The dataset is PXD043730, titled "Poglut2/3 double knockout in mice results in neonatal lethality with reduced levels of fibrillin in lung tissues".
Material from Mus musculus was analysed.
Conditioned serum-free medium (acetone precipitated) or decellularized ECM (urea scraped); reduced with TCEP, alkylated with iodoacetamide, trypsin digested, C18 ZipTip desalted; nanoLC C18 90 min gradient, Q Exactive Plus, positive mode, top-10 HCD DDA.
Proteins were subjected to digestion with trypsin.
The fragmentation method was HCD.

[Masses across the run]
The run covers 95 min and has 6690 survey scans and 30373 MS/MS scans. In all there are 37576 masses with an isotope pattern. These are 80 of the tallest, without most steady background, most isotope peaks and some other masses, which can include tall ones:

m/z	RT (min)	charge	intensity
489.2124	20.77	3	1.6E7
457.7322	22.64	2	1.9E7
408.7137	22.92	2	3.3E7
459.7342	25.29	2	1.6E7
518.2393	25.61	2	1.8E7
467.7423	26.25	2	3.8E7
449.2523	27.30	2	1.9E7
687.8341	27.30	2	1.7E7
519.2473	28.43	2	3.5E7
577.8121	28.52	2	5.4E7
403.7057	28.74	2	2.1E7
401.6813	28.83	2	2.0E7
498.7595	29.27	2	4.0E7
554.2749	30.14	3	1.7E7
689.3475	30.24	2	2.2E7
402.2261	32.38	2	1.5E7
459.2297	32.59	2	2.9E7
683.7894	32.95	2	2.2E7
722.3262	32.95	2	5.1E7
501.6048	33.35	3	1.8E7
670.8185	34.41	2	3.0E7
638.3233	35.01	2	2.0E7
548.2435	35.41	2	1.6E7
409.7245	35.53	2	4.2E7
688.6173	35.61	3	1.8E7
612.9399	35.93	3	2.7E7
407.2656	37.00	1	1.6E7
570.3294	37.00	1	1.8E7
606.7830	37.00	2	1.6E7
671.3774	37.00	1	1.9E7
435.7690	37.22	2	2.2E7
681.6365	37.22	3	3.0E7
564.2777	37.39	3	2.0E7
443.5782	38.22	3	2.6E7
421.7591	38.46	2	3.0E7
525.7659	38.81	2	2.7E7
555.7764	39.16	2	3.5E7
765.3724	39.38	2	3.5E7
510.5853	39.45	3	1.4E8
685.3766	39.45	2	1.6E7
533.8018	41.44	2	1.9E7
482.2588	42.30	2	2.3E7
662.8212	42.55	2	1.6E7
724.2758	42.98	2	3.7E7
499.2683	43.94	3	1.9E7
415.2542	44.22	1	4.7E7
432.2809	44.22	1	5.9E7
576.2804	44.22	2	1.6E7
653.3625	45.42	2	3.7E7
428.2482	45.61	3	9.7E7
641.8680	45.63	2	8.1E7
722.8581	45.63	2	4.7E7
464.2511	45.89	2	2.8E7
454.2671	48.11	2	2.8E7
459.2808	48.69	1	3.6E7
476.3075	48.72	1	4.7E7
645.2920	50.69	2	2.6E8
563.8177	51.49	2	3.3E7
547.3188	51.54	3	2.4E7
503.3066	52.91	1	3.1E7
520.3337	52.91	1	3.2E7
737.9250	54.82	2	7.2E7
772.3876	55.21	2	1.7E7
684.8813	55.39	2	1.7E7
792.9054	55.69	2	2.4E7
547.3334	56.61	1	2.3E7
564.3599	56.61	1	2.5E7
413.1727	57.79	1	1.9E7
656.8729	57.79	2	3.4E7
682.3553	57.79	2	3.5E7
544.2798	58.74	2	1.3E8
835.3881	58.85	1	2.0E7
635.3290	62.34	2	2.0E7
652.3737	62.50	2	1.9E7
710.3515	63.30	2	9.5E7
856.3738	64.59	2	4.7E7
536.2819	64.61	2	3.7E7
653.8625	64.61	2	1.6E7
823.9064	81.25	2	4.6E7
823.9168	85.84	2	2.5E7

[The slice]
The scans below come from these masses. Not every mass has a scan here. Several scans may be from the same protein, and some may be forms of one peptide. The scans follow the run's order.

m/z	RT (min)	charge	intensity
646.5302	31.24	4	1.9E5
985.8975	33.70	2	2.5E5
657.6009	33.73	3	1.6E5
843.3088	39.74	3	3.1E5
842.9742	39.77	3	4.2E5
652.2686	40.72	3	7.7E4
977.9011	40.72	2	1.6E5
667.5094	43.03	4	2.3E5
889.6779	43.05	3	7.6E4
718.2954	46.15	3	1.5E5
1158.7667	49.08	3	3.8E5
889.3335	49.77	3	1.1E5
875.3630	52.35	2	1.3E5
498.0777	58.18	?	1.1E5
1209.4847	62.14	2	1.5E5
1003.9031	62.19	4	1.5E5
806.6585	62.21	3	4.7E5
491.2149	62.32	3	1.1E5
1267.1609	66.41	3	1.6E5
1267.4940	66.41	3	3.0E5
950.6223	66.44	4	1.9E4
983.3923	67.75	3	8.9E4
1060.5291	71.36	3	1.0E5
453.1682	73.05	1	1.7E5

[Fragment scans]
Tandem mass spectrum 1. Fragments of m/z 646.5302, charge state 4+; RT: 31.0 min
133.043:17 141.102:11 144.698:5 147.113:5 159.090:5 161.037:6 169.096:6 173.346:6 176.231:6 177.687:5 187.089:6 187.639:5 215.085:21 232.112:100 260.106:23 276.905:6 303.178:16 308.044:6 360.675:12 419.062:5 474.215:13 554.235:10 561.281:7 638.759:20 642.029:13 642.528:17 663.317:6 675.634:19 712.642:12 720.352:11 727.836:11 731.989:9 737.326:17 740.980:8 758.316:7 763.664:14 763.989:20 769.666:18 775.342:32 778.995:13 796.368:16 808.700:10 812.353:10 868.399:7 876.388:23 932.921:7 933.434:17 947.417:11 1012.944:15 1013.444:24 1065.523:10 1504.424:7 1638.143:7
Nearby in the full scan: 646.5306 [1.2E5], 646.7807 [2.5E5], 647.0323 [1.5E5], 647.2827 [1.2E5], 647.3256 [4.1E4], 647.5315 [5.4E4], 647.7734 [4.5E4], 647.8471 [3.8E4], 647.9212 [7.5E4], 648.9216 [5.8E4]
Candidate: C[Carbamidomethyl]VNGQC[Carbamidomethyl]IC[Carbamidomethyl]HEGFTGKDC[Carbamidomethyl]KEQR
Probability correct: 99%
Runners-up: -
Source protein: Tenascin (Tnc, Q80YX1)
Assigned peaks:
mz,ion
133.043,a1+
232.112,a2+
260.106,b2+
303.178,y2+
360.675,y5++
561.281,y9++
642.029,p-H2O++++
663.317,y11++
675.634,y16+++
720.352,y5+
727.836,y12++
737.326,y18+++
775.342,y19+++
796.368,y13++
876.388,y14++
932.921,y15++
1012.944,y16++
1013.444,y16++ M+1

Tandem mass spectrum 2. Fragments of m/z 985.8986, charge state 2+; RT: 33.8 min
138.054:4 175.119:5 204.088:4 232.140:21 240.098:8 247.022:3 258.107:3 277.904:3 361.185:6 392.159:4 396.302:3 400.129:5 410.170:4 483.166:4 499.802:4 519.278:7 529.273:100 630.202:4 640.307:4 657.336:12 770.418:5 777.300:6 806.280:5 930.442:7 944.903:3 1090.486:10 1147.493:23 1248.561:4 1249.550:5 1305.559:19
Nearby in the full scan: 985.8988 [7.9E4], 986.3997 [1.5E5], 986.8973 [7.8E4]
Candidate: EQC[Carbamidomethyl]TM[Oxidation]GTGC[Carbamidomethyl]C[Carbamidomethyl]LQPAEGR
Probability correct: 99%
Runners-up: -
Source protein: Tenascin (Tnc, Q80YX1)
Assigned peaks:
mz,ion
175.119,y1+
232.140,y2+
240.098,b2-H2O+
258.107,b2+
361.185,y3+
400.129,b3-H2O+
529.273,y5+
640.307,y6-NH3+
657.336,y6+
770.418,y7+
806.280,b7-H2O+
930.442,y8+
1090.486,y9+
1147.493,y10+
1248.561,y11+
1305.559,y12+

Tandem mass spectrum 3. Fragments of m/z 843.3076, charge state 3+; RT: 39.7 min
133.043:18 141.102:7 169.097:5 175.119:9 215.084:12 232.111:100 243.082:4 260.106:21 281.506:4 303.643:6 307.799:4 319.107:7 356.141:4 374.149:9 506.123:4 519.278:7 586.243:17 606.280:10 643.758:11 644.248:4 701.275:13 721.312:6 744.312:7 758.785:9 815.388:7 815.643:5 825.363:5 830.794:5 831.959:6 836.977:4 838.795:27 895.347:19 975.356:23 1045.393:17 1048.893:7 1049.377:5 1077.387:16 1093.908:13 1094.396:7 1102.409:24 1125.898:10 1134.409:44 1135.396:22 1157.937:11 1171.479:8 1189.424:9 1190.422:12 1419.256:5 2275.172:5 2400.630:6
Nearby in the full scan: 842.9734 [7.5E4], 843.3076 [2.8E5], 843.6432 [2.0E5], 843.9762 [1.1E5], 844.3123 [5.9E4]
Candidate: C[Carbamidomethyl]VNGM[Oxidation]C[Carbamidomethyl]IC[Carbamidomethyl]DDDYTGEDC[Carbamidomethyl]RDR via the M+1 peak
Probability correct: 99%
Runners-up: -
Source protein: Tenascin (Tnc, Q80YX1)
Assigned peaks:
mz,ion
133.043,a1+
175.119,y1+
232.111,a2+
260.106,b2+
303.643,y4++
319.107,internal-NGM[Oxidation]
356.141,b3-H2O+
374.149,b3+
506.123,internal-C[Carbamidomethyl]DDD
586.243,y9++
606.280,y4+
643.758,y10++
701.275,y11++
721.312,y5+
758.785,y12++
836.977,p-H2O+++
838.795,y13++
895.347,y14++
975.356,y15++
1045.393,y17-CH4SO++
1077.387,y17++
1102.409,y18-CH4SO++
1125.898,y18-NH3++
1134.409,y18++
1171.479,y9+

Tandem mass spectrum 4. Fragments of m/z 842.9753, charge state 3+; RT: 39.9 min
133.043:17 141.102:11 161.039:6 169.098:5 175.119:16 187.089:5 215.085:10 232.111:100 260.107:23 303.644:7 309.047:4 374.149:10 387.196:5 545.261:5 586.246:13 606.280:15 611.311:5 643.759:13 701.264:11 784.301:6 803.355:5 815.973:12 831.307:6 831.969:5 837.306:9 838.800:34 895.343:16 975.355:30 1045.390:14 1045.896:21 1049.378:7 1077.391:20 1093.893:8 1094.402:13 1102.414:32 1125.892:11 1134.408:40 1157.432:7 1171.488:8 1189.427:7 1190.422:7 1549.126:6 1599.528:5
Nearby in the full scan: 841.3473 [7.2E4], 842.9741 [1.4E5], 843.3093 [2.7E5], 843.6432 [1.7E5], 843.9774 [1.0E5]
Candidate: C[Carbamidomethyl]VNGM[Oxidation]C[Carbamidomethyl]IC[Carbamidomethyl]DDDYTGEDC[Carbamidomethyl]RDR
Probability correct: 99%
Runners-up: -
Source protein: Tenascin (Tnc, Q80YX1)
Assigned peaks:
mz,ion
133.043,a1+
175.119,y1+
232.111,a2+
260.107,b2+
303.644,y4++
374.149,b3+
586.246,y9++
606.280,y4+
643.759,y10++
701.264,y11++
837.306,p-NH3+++
838.800,y13++
895.343,y14++
975.355,y15++
1045.390,y17-CH4SO++
1045.896,y17-CH4SO++ M+1
1077.391,y17++
1102.414,y18-CH4SO++
1125.892,y18-NH3++
1134.408,y18++
1171.488,y9+

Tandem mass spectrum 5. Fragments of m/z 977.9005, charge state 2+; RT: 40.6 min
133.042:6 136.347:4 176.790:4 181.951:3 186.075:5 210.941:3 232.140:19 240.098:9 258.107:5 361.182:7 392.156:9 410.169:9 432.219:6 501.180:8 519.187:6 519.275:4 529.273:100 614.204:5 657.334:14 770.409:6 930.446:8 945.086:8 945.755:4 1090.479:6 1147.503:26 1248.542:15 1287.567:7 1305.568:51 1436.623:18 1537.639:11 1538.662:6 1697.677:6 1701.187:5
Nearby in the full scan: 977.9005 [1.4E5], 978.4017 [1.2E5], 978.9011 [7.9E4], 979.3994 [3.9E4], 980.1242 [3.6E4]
Against scan 2, this peptide measures about 16.00 Da lighter. Shared peaks include that scan's y5+, y6+, y7+, y8+, y9+, y10+, y11+ and y12+.
Candidate: EQC[Carbamidomethyl]TMGTGC[Carbamidomethyl]C[Carbamidomethyl]LQPAEGR
Probability correct: 99%
Runners-up: -
Source protein: Tenascin (Tnc, Q80YX1)
Assigned peaks:
mz,ion
133.042,imm. C(cam)
232.140,y2+
240.098,b2-H2O+
258.107,b2+
361.182,y3+
432.219,y4+
501.180,b4-H2O+
519.187,b4+
529.273,y5+
657.334,y6+
770.409,y7+
930.446,y8+
1090.479,y9+
1147.503,y10+
1248.542,y11+
1287.567,y12-H2O+
1305.568,y12+
1436.623,y13+
1537.639,y14+
1697.677,y15+

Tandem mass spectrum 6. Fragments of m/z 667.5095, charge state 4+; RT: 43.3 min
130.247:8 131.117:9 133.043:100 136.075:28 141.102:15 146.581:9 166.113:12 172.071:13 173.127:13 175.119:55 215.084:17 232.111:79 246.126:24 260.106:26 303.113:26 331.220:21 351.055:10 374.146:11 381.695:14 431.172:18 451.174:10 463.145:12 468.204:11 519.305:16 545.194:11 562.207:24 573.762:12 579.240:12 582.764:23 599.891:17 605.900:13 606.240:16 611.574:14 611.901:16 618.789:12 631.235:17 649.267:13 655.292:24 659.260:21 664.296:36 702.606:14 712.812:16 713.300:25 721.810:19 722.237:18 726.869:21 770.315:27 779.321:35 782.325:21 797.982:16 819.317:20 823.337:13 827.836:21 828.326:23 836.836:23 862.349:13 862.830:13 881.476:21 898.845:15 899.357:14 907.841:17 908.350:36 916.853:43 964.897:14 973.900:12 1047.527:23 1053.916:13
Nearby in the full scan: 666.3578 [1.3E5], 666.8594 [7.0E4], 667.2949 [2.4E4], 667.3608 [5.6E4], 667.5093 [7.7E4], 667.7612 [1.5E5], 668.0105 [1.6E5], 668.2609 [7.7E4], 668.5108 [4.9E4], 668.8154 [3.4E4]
Against scan 4, this peptide measures about 140.10 Da heavier. Shared peaks include that scan's b2+, b3+ and y1+.
Candidate: C[Carbamidomethyl]VNGMC[Carbamidomethyl]IC[Carbamidomethyl]DDDYTGEDC[Carbamidomethyl]RDRR
Probability correct: 99%
Runners-up: -
Source protein: Tenascin (Tnc, Q80YX1)
Assigned peaks:
mz,ion
133.043,a1+
136.075,imm. Y
166.113,y2++
172.071,internal-NG
175.119,y1+
232.111,a2+
260.106,b2+
303.113,internal-NGM
331.220,y2+
374.146,b3+
381.695,y5++
431.172,b4+
463.145,internal-NGMC[Carbamidomethyl]
545.194,b5-NH3+
562.207,b5+
573.762,y9-H2O++
582.764,y9++
611.574,y14+++
649.267,y15+++
655.292,y10-H2O++
664.296,y10++
702.606,y16+++
712.812,y11-H2O++
713.300,y11-NH3++
721.810,y11++
722.237,b6+
770.315,y12-H2O++
779.321,y12++
827.836,y13-H2O++
828.326,y13-NH3++
836.836,y13++
907.841,y14-H2O++
908.350,y14-NH3++
916.853,y14++

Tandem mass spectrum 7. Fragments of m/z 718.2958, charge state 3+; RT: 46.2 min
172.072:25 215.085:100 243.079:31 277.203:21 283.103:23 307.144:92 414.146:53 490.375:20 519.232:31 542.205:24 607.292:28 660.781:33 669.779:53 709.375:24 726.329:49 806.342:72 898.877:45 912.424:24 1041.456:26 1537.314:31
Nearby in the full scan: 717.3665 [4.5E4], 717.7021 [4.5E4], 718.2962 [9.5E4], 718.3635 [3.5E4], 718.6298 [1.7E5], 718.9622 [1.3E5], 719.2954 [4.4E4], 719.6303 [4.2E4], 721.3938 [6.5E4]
Candidate: C[Pyro-carbamidomethyl]VNGQC[Carbamidomethyl]IC[Carbamidomethyl]HEGFTGKDC[Carbamidomethyl]K
Probability correct: 75%
Runners-up: -
Source protein: Tenascin (Tnc, Q80YX1), if the peptide is right
Assigned peaks:
mz,ion
172.072,internal-NG
215.085,a2+
243.079,b2+
307.144,y2+
414.146,b4+
542.205,b5+
607.292,y5+
660.781,y11-H2O++
669.779,y11++
726.329,y12++
806.342,y13++
898.877,y15++
912.424,y8+
1041.456,y9+

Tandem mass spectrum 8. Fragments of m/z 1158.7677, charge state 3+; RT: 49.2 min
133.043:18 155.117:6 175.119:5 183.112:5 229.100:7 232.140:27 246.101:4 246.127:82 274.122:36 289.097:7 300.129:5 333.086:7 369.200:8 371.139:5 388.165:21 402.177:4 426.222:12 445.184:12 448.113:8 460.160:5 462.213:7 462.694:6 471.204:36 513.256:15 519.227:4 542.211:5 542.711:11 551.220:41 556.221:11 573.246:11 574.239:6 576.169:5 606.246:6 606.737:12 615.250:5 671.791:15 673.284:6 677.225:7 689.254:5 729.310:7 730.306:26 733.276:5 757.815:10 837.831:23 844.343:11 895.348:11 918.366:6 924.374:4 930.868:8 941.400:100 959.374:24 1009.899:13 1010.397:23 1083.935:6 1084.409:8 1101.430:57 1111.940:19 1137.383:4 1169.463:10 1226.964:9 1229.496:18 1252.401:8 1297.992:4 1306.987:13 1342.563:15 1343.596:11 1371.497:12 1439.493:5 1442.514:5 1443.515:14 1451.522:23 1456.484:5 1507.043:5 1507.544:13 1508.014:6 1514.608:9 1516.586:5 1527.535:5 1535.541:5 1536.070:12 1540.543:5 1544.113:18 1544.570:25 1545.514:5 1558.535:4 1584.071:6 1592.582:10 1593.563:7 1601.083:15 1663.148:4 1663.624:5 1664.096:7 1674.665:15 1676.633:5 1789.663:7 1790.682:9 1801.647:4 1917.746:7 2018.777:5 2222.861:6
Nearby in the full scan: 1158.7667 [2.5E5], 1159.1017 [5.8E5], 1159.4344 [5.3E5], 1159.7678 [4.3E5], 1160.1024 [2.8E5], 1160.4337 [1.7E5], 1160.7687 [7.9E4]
Candidate: C[Carbamidomethyl]LNGQC[Carbamidomethyl]EC[Carbamidomethyl]DDGFTGADC[Carbamidomethyl]GDLQC[Carbamidomethyl]PNGC[Carbamidomethyl]SGHGR
Probability correct: 99%
Runners-up: -
Source protein: Tenascin (Tnc, Q80YX1)
Assigned peaks:
mz,ion
133.043,a1+
175.119,y1+
232.140,y2+
246.127,a2+
274.122,b2+
289.097,internal-QC[Carbamidomethyl]
300.129,internal-NGQ
333.086,internal-DC[Carbamidomethyl]G
369.200,y3+
371.139,b3-NH3+
388.165,b3+
426.222,y4+
445.184,b4+
448.113,internal-C[Carbamidomethyl]DDG
460.160,internal-NGQC[Carbamidomethyl]
462.694,y9-NH3++
471.204,y9++
513.256,y5+
542.211,y10-H2O++
542.711,y10-NH3++
551.220,y10++
556.221,b5-NH3+
573.246,b5+
606.246,y11-H2O++
606.737,y11-NH3++
615.250,y11++
671.791,y12++
673.284,y6+
729.310,y13++
730.306,y7+
733.276,b6+
757.815,y14++
837.831,y15++
844.343,y8+
895.348,y16++
924.374,y9-NH3+
930.868,y17++
941.400,y9+
959.374,y18++
1009.899,y19++
1010.397,y19++ M+1
1084.409,y10-NH3+
1101.430,y10+
1111.940,y21++
1137.383,b9+
1169.463,y22++
1226.964,y23++
1229.496,y11+
1252.401,b10+
1297.992,y24-H2O++
1306.987,y24++
1342.563,y12+
1371.497,y25++
1442.514,y26-H2O++
1451.522,y26++
1456.484,b12+
1507.043,y27-NH3++
1507.544,y27-NH3++ M+1
1514.608,y14+
1535.541,y28-NH3++
1592.582,y29-NH3++
1601.083,y29++
1674.665,y15+
1789.663,y16+
1917.746,y18+
2018.777,y19+
2222.861,y21+

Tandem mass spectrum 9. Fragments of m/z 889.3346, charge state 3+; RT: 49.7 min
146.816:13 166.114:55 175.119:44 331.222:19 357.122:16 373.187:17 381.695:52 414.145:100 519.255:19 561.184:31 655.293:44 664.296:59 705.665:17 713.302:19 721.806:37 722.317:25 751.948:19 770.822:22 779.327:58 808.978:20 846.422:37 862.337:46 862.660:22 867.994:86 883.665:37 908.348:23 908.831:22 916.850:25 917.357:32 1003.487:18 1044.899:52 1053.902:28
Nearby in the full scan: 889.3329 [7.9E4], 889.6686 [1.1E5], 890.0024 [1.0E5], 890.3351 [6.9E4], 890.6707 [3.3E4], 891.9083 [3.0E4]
Against scan 6, the neutral mass is about 1.03 Da lighter. Recurring here: that scan's y1+, y2+, y2++, y5++, y10++, y11++, y12++ and y14++. Shifted by that mass: scan 6's b5+ to 561.184.
Candidate: C[Carbamidomethyl]VN[Ammonia-loss]GM[Oxidation]C[Carbamidomethyl]IC[Carbamidomethyl]DDDYTGEDC[Carbamidomethyl]RDRR
Probability correct: 65%
Runners-up: -
Source protein: Tenascin (Tnc, Q80YX1), if the peptide is right
Assigned peaks:
mz,ion
166.114,y2++
175.119,y1+
331.222,y2+
357.122,b3+
381.695,y5++
414.145,b4+
561.184,b5+
655.293,y10-H2O++
664.296,y10++
713.302,y11-NH3++
721.806,y11++
770.822,y12-NH3++
779.327,y12++
867.994,p-CH4SO+++
883.665,p-NH3+++
908.348,y14-NH3++
916.850,y14++
917.357,y14++ M+1
1044.899,y16-NH3++

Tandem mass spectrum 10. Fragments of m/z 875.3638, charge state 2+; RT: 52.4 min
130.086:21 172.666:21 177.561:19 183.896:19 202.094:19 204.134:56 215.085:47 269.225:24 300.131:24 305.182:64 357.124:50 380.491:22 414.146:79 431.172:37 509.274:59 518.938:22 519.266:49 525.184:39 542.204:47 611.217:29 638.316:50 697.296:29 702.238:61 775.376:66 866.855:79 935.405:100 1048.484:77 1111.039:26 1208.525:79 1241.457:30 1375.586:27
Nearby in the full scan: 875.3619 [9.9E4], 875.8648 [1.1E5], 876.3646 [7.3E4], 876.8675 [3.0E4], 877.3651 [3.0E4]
Candidate: C[Carbamidomethyl]VN[Ammonia-loss]GQC[Carbamidomethyl]IC[Carbamidomethyl]HEGFTGK
Probability correct: 60%
Runners-up: C[Carbamidomethyl]VNGQ[Ammonia-loss]C[Carbamidomethyl]IC[Carbamidomethyl]HEGFTGK (confidence 15%)
Source protein: Tenascin (Tnc, Q80YX1), if the peptide is right
Assigned peaks for the first candidate:
mz,ion
130.086,y1-NH3+
204.134,y2+
305.182,y3+
357.124,b3+
414.146,b4+
509.274,y5+
525.184,b5-NH3+
542.204,b5+
638.316,y6+
702.238,b6+
775.376,y7+
866.855,p-NH3++
935.405,y8+
1048.484,y9+
1208.525,y10+
1241.457,b10+
1375.586,y12-H2O+

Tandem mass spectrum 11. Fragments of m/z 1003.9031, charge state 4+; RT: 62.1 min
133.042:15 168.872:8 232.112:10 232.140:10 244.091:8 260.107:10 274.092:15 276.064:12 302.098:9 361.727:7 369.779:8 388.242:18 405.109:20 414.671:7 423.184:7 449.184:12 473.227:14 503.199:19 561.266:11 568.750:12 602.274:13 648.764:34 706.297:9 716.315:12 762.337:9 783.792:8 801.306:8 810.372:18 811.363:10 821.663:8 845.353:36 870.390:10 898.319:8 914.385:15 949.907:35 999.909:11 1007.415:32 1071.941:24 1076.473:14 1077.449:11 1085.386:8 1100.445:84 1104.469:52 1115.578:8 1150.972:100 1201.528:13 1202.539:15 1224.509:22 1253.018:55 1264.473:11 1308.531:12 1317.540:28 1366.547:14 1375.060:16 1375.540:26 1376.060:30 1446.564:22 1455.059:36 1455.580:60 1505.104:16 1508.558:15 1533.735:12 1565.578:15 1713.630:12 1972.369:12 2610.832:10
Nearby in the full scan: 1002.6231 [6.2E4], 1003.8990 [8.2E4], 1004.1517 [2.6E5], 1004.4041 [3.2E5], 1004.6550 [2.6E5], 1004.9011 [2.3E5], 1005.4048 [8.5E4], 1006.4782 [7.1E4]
Candidate: GRC[Carbamidomethyl]VENEC[Carbamidomethyl]VC[Carbamidomethyl]DEGFTGEDC[Carbamidomethyl]SELIC[Carbamidomethyl]PNDC[Carbamidomethyl]FDRGR
Probability correct: 99%
Runners-up: -
Source protein: Tenascin (Tnc, Q80YX1)
Assigned peaks:
mz,ion
133.042,imm. C(cam)
232.112,internal-C[Carbamidomethyl]V-CO
232.140,y2+
244.091,internal-EN
260.107,internal-C[Carbamidomethyl]V
276.064,internal-C[Carbamidomethyl]D
302.098,internal-DEG
388.242,y3+
405.109,internal-C[Carbamidomethyl]DE
414.671,b7-NH3++
423.184,b7++
473.227,b4+
503.199,b8++
568.750,y9++
602.274,b5+
648.764,y10++
716.315,b6+
810.372,y6+
845.353,b7+
949.907,y15++
1007.415,y16++
1071.941,y17++
1100.445,y18++
1104.469,b9+
1150.972,y19++
1224.509,y20++
1253.018,y21++
1308.531,y22-H2O++
1317.540,y22++
1366.547,y23-NH3++
1375.060,y23++
1446.564,y24-NH3++
1455.059,y24++
1508.558,b12+
1565.578,b13+

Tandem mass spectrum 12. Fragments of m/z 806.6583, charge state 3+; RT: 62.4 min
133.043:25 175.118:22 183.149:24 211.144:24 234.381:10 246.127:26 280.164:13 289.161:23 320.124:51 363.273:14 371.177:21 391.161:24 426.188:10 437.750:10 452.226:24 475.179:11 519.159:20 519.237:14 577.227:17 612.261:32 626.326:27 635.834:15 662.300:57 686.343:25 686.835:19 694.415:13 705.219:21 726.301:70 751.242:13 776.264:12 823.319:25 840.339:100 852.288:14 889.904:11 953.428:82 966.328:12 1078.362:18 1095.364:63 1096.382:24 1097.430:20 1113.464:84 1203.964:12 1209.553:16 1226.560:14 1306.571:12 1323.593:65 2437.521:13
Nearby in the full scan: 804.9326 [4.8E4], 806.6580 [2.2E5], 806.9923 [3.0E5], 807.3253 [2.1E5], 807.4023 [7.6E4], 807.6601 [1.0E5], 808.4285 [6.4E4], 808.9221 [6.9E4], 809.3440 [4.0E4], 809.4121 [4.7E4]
Candidate: DGFAGEDC[Carbamidomethyl]NEPLC[Carbamidomethyl]LNNC[Carbamidomethyl]YNR
Probability correct: 99%
Runners-up: -
Source protein: Tenascin (Tnc, Q80YX1)
Assigned peaks:
mz,ion
133.043,imm. C(cam)
175.118,y1+
183.149,internal-PL-CO
211.144,internal-PL
289.161,y2+
320.124,b3+
371.177,internal-PLC[Carbamidomethyl]
391.161,b4+
452.226,y3+
577.227,b6+
612.261,y4+
662.300,y10++
726.301,y5+
823.319,y6-NH3+
840.339,y6+
852.288,b8+
953.428,y7+
966.328,b9+
1078.362,b10-NH3+
1095.364,b10+
1113.464,y8+
1226.560,y9+
1306.571,y10-NH3+
1323.593,y10+

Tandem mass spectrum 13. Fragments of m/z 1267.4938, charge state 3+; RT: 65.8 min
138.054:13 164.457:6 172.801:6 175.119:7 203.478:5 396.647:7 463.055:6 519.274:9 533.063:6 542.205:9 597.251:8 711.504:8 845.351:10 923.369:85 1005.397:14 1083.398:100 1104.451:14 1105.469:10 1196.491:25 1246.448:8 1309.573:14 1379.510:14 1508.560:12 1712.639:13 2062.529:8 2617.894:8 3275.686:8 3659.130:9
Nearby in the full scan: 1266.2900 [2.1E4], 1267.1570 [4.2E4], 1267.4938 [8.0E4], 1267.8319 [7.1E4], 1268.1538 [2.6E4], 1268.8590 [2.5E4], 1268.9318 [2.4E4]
Candidate: GRC[Carbamidomethyl]VENEC[Carbamidomethyl]VC[Carbamidomethyl]DEGFTGEDC[Carbamidomethyl]SELIC[Carbamidomethyl]PNDC[Carbamidomethyl]FDR via the M+1 peak
Probability correct: 90%
Runners-up: -
Source protein: Tenascin (Tnc, Q80YX1)
Assigned peaks:
mz,ion
175.119,y1+
542.205,y8++
597.251,y4+
845.351,b7+
923.369,y7+
1005.397,b8+
1083.398,y8+
1104.451,b9+
1196.491,y9+
1309.573,y10+
1379.510,b11+
1508.560,b12+
1712.639,b14+

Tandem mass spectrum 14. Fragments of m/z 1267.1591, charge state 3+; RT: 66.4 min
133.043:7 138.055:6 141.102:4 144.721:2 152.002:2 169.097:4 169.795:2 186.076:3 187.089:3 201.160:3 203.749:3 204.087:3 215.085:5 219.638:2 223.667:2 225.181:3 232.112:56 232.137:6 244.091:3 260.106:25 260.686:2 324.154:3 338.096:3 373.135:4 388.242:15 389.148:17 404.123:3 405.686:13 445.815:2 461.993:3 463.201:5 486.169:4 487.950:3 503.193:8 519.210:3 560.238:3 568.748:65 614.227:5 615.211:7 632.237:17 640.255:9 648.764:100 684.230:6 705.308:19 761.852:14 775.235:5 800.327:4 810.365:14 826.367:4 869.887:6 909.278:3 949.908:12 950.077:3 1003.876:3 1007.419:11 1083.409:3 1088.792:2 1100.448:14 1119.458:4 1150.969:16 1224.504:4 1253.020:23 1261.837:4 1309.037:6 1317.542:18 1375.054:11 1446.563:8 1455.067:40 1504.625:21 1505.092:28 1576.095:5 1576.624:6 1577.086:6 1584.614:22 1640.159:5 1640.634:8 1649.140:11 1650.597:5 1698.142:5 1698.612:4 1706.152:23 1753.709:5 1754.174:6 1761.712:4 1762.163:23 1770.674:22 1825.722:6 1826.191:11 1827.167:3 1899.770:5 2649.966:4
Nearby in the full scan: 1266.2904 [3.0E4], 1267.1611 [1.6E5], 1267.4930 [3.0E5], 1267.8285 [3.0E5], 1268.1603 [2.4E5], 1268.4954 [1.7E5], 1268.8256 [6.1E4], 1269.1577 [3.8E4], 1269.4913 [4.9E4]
Relative to scan 11, the neutral mass is about 213.13 Da lighter. Shared peaks include that scan's y16++, y18++, y19++, y20++, y21++, y22++, y23++ and y24++. Shifted by that mass: scan 11's b4+ to 260.106 (b2+ here), b5+ to 389.148 (b3+ here), b6+ to 503.193 (b4+ here), b7+ to 632.237 (b5+ here).
Candidate: C[Carbamidomethyl]VENEC[Carbamidomethyl]VC[Carbamidomethyl]DEGFTGEDC[Carbamidomethyl]SELIC[Carbamidomethyl]PNDC[Carbamidomethyl]FDRGR
Probability correct: 99%
Runners-up: -
Source protein: Tenascin (Tnc, Q80YX1)
Assigned peaks:
mz,ion
133.043,a1+
232.112,a2+
232.137,y2+
260.106,b2+
373.135,internal-ENE
388.242,y3+
389.148,b3+
404.123,internal-NEC[Carbamidomethyl]
405.686,y6++
463.201,y7++
486.169,b4-NH3+
503.193,b4+
560.238,y9-NH3++
568.748,y9++
614.227,b5-H2O+
615.211,b5-NH3+
632.237,b5+
640.255,y10-NH3++
648.764,y10++
705.308,y11++
761.852,y12++
775.235,b6-NH3+
810.365,y6+
826.367,y13++
869.887,y14++
949.908,y15++
1007.419,y16++
1100.448,y18++
1119.458,y9-NH3+
1150.969,y19++
1224.504,y20++
1253.020,y21++
1309.037,y22-NH3++
1317.542,y22++
1375.054,y23++
1446.563,y24-NH3++
1455.067,y24++
1576.095,y26-NH3++
1584.614,y26++
1640.634,y27-NH3++
1649.140,y27++
1706.152,y28++
1762.163,y29-NH3++
1770.674,y29++

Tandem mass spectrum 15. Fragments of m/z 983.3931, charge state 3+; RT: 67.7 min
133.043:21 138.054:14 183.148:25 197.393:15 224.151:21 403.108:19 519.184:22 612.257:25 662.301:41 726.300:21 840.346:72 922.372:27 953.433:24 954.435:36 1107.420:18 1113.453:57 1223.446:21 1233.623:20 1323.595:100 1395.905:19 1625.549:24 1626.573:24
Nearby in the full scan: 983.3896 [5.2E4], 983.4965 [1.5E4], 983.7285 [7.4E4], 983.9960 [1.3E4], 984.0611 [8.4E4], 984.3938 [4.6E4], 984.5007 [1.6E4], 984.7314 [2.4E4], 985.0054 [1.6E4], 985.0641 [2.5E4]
Candidate: C[Pyro-carbamidomethyl]VC[Carbamidomethyl]KDGFAGEDC[Carbamidomethyl]NEPLC[Carbamidomethyl]LNNC[Carbamidomethyl]YNR
Probability correct: 35%
Runners-up: -
Source protein: Tenascin (Tnc, Q80YX1), if the peptide is right
Assigned peaks:
mz,ion
133.043,imm. C(cam)
403.108,b3+
612.257,y4+
662.301,y10++
726.300,y5+
840.346,y6+
953.433,y7+
1107.420,b10+
1113.453,y8+
1323.595,y10+
1625.549,b14+

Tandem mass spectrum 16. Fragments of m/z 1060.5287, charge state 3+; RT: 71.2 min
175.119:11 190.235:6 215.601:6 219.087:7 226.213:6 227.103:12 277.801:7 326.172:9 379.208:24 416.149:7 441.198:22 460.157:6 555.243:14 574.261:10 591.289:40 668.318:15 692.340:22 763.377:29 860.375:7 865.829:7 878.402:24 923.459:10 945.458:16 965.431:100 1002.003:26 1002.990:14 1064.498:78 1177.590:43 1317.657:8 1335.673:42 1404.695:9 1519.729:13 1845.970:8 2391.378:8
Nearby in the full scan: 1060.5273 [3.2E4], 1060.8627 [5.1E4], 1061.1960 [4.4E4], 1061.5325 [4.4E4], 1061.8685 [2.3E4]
Candidate: TKTISTTATTEAEPEVDNLLVSDATPDGFR
Probability correct: 90%
Runners-up: -
Source protein: a variant or close relative of Tenascin (Tnc, Q80YX1)
Assigned peaks:
mz,ion
175.119,y1+
227.103,internal-EP
326.172,internal-PEV
379.208,y3+
441.198,internal-PEVD
555.243,internal-PEVDN
574.261,y5-NH3+
591.289,y5+
692.340,y6+
763.377,y7+
860.375,y8-H2O+
878.402,y8+
945.458,b18++
965.431,y9+
1002.003,b19++
1064.498,y10+
1177.590,y11+
1317.657,b13-H2O+
1335.673,b13+
1404.695,y13+
1519.729,y14+

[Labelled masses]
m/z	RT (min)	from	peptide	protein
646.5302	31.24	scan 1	C[Carbamidomethyl]VNGQC[Carbamidomethyl]IC[Carbamidomethyl]HEGFTGKDC[Carbamidomethyl]KEQR	Tnc
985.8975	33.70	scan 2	EQC[Carbamidomethyl]TM[Oxidation]GTGC[Carbamidomethyl]C[Carbamidomethyl]LQPAEGR	Tnc
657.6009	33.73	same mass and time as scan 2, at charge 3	EQC[Carbamidomethyl]TM[Oxidation]GTGC[Carbamidomethyl]C[Carbamidomethyl]LQPAEGR	Tnc
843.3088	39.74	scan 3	C[Carbamidomethyl]VNGM[Oxidation]C[Carbamidomethyl]IC[Carbamidomethyl]DDDYTGEDC[Carbamidomethyl]RDR via the M+1 peak	Tnc
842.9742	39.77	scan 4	C[Carbamidomethyl]VNGM[Oxidation]C[Carbamidomethyl]IC[Carbamidomethyl]DDDYTGEDC[Carbamidomethyl]RDR	Tnc
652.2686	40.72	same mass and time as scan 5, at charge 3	EQC[Carbamidomethyl]TMGTGC[Carbamidomethyl]C[Carbamidomethyl]LQPAEGR	Tnc
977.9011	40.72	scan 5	EQC[Carbamidomethyl]TMGTGC[Carbamidomethyl]C[Carbamidomethyl]LQPAEGR	Tnc
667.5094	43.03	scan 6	C[Carbamidomethyl]VNGMC[Carbamidomethyl]IC[Carbamidomethyl]DDDYTGEDC[Carbamidomethyl]RDRR	Tnc
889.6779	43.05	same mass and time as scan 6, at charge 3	C[Carbamidomethyl]VNGMC[Carbamidomethyl]IC[Carbamidomethyl]DDDYTGEDC[Carbamidomethyl]RDRR	Tnc
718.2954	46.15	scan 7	C[Pyro-carbamidomethyl]VNGQC[Carbamidomethyl]IC[Carbamidomethyl]HEGFTGKDC[Carbamidomethyl]K (uncertain)	Tnc, if the peptide is right
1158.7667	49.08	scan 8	C[Carbamidomethyl]LNGQC[Carbamidomethyl]EC[Carbamidomethyl]DDGFTGADC[Carbamidomethyl]GDLQC[Carbamidomethyl]PNGC[Carbamidomethyl]SGHGR	Tnc
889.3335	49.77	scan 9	C[Carbamidomethyl]VN[Ammonia-loss]GM[Oxidation]C[Carbamidomethyl]IC[Carbamidomethyl]DDDYTGEDC[Carbamidomethyl]RDRR (uncertain)	Tnc, if the peptide is right
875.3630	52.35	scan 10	C[Carbamidomethyl]VN[Ammonia-loss]GQC[Carbamidomethyl]IC[Carbamidomethyl]HEGFTGK (uncertain)	Tnc, if the peptide is right
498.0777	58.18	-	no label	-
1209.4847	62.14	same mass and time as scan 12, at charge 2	DGFAGEDC[Carbamidomethyl]NEPLC[Carbamidomethyl]LNNC[Carbamidomethyl]YNR	Tnc
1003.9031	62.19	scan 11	GRC[Carbamidomethyl]VENEC[Carbamidomethyl]VC[Carbamidomethyl]DEGFTGEDC[Carbamidomethyl]SELIC[Carbamidomethyl]PNDC[Carbamidomethyl]FDRGR	Tnc
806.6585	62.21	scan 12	DGFAGEDC[Carbamidomethyl]NEPLC[Carbamidomethyl]LNNC[Carbamidomethyl]YNR	Tnc
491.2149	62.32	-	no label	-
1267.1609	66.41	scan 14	C[Carbamidomethyl]VENEC[Carbamidomethyl]VC[Carbamidomethyl]DEGFTGEDC[Carbamidomethyl]SELIC[Carbamidomethyl]PNDC[Carbamidomethyl]FDRGR	Tnc
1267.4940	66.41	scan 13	GRC[Carbamidomethyl]VENEC[Carbamidomethyl]VC[Carbamidomethyl]DEGFTGEDC[Carbamidomethyl]SELIC[Carbamidomethyl]PNDC[Carbamidomethyl]FDR via the M+1 peak	Tnc
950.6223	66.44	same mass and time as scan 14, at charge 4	C[Carbamidomethyl]VENEC[Carbamidomethyl]VC[Carbamidomethyl]DEGFTGEDC[Carbamidomethyl]SELIC[Carbamidomethyl]PNDC[Carbamidomethyl]FDRGR	Tnc
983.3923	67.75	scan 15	C[Pyro-carbamidomethyl]VC[Carbamidomethyl]KDGFAGEDC[Carbamidomethyl]NEPLC[Carbamidomethyl]LNNC[Carbamidomethyl]YNR (only a guess)	Tnc, if the peptide is right
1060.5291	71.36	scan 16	TKTISTTATTEAEPEVDNLLVSDATPDGFR	a variant or close relative of Tnc
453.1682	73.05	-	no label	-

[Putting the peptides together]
- Scans 1, 2, 3, 4, 5, 6, 8, 11, 12, 13, 14 and 16: 10 peptides of Tenascin (Tnc, Q80YX1) or of its close relatives. Scans 7, 9, 10 and 15 may belong here too.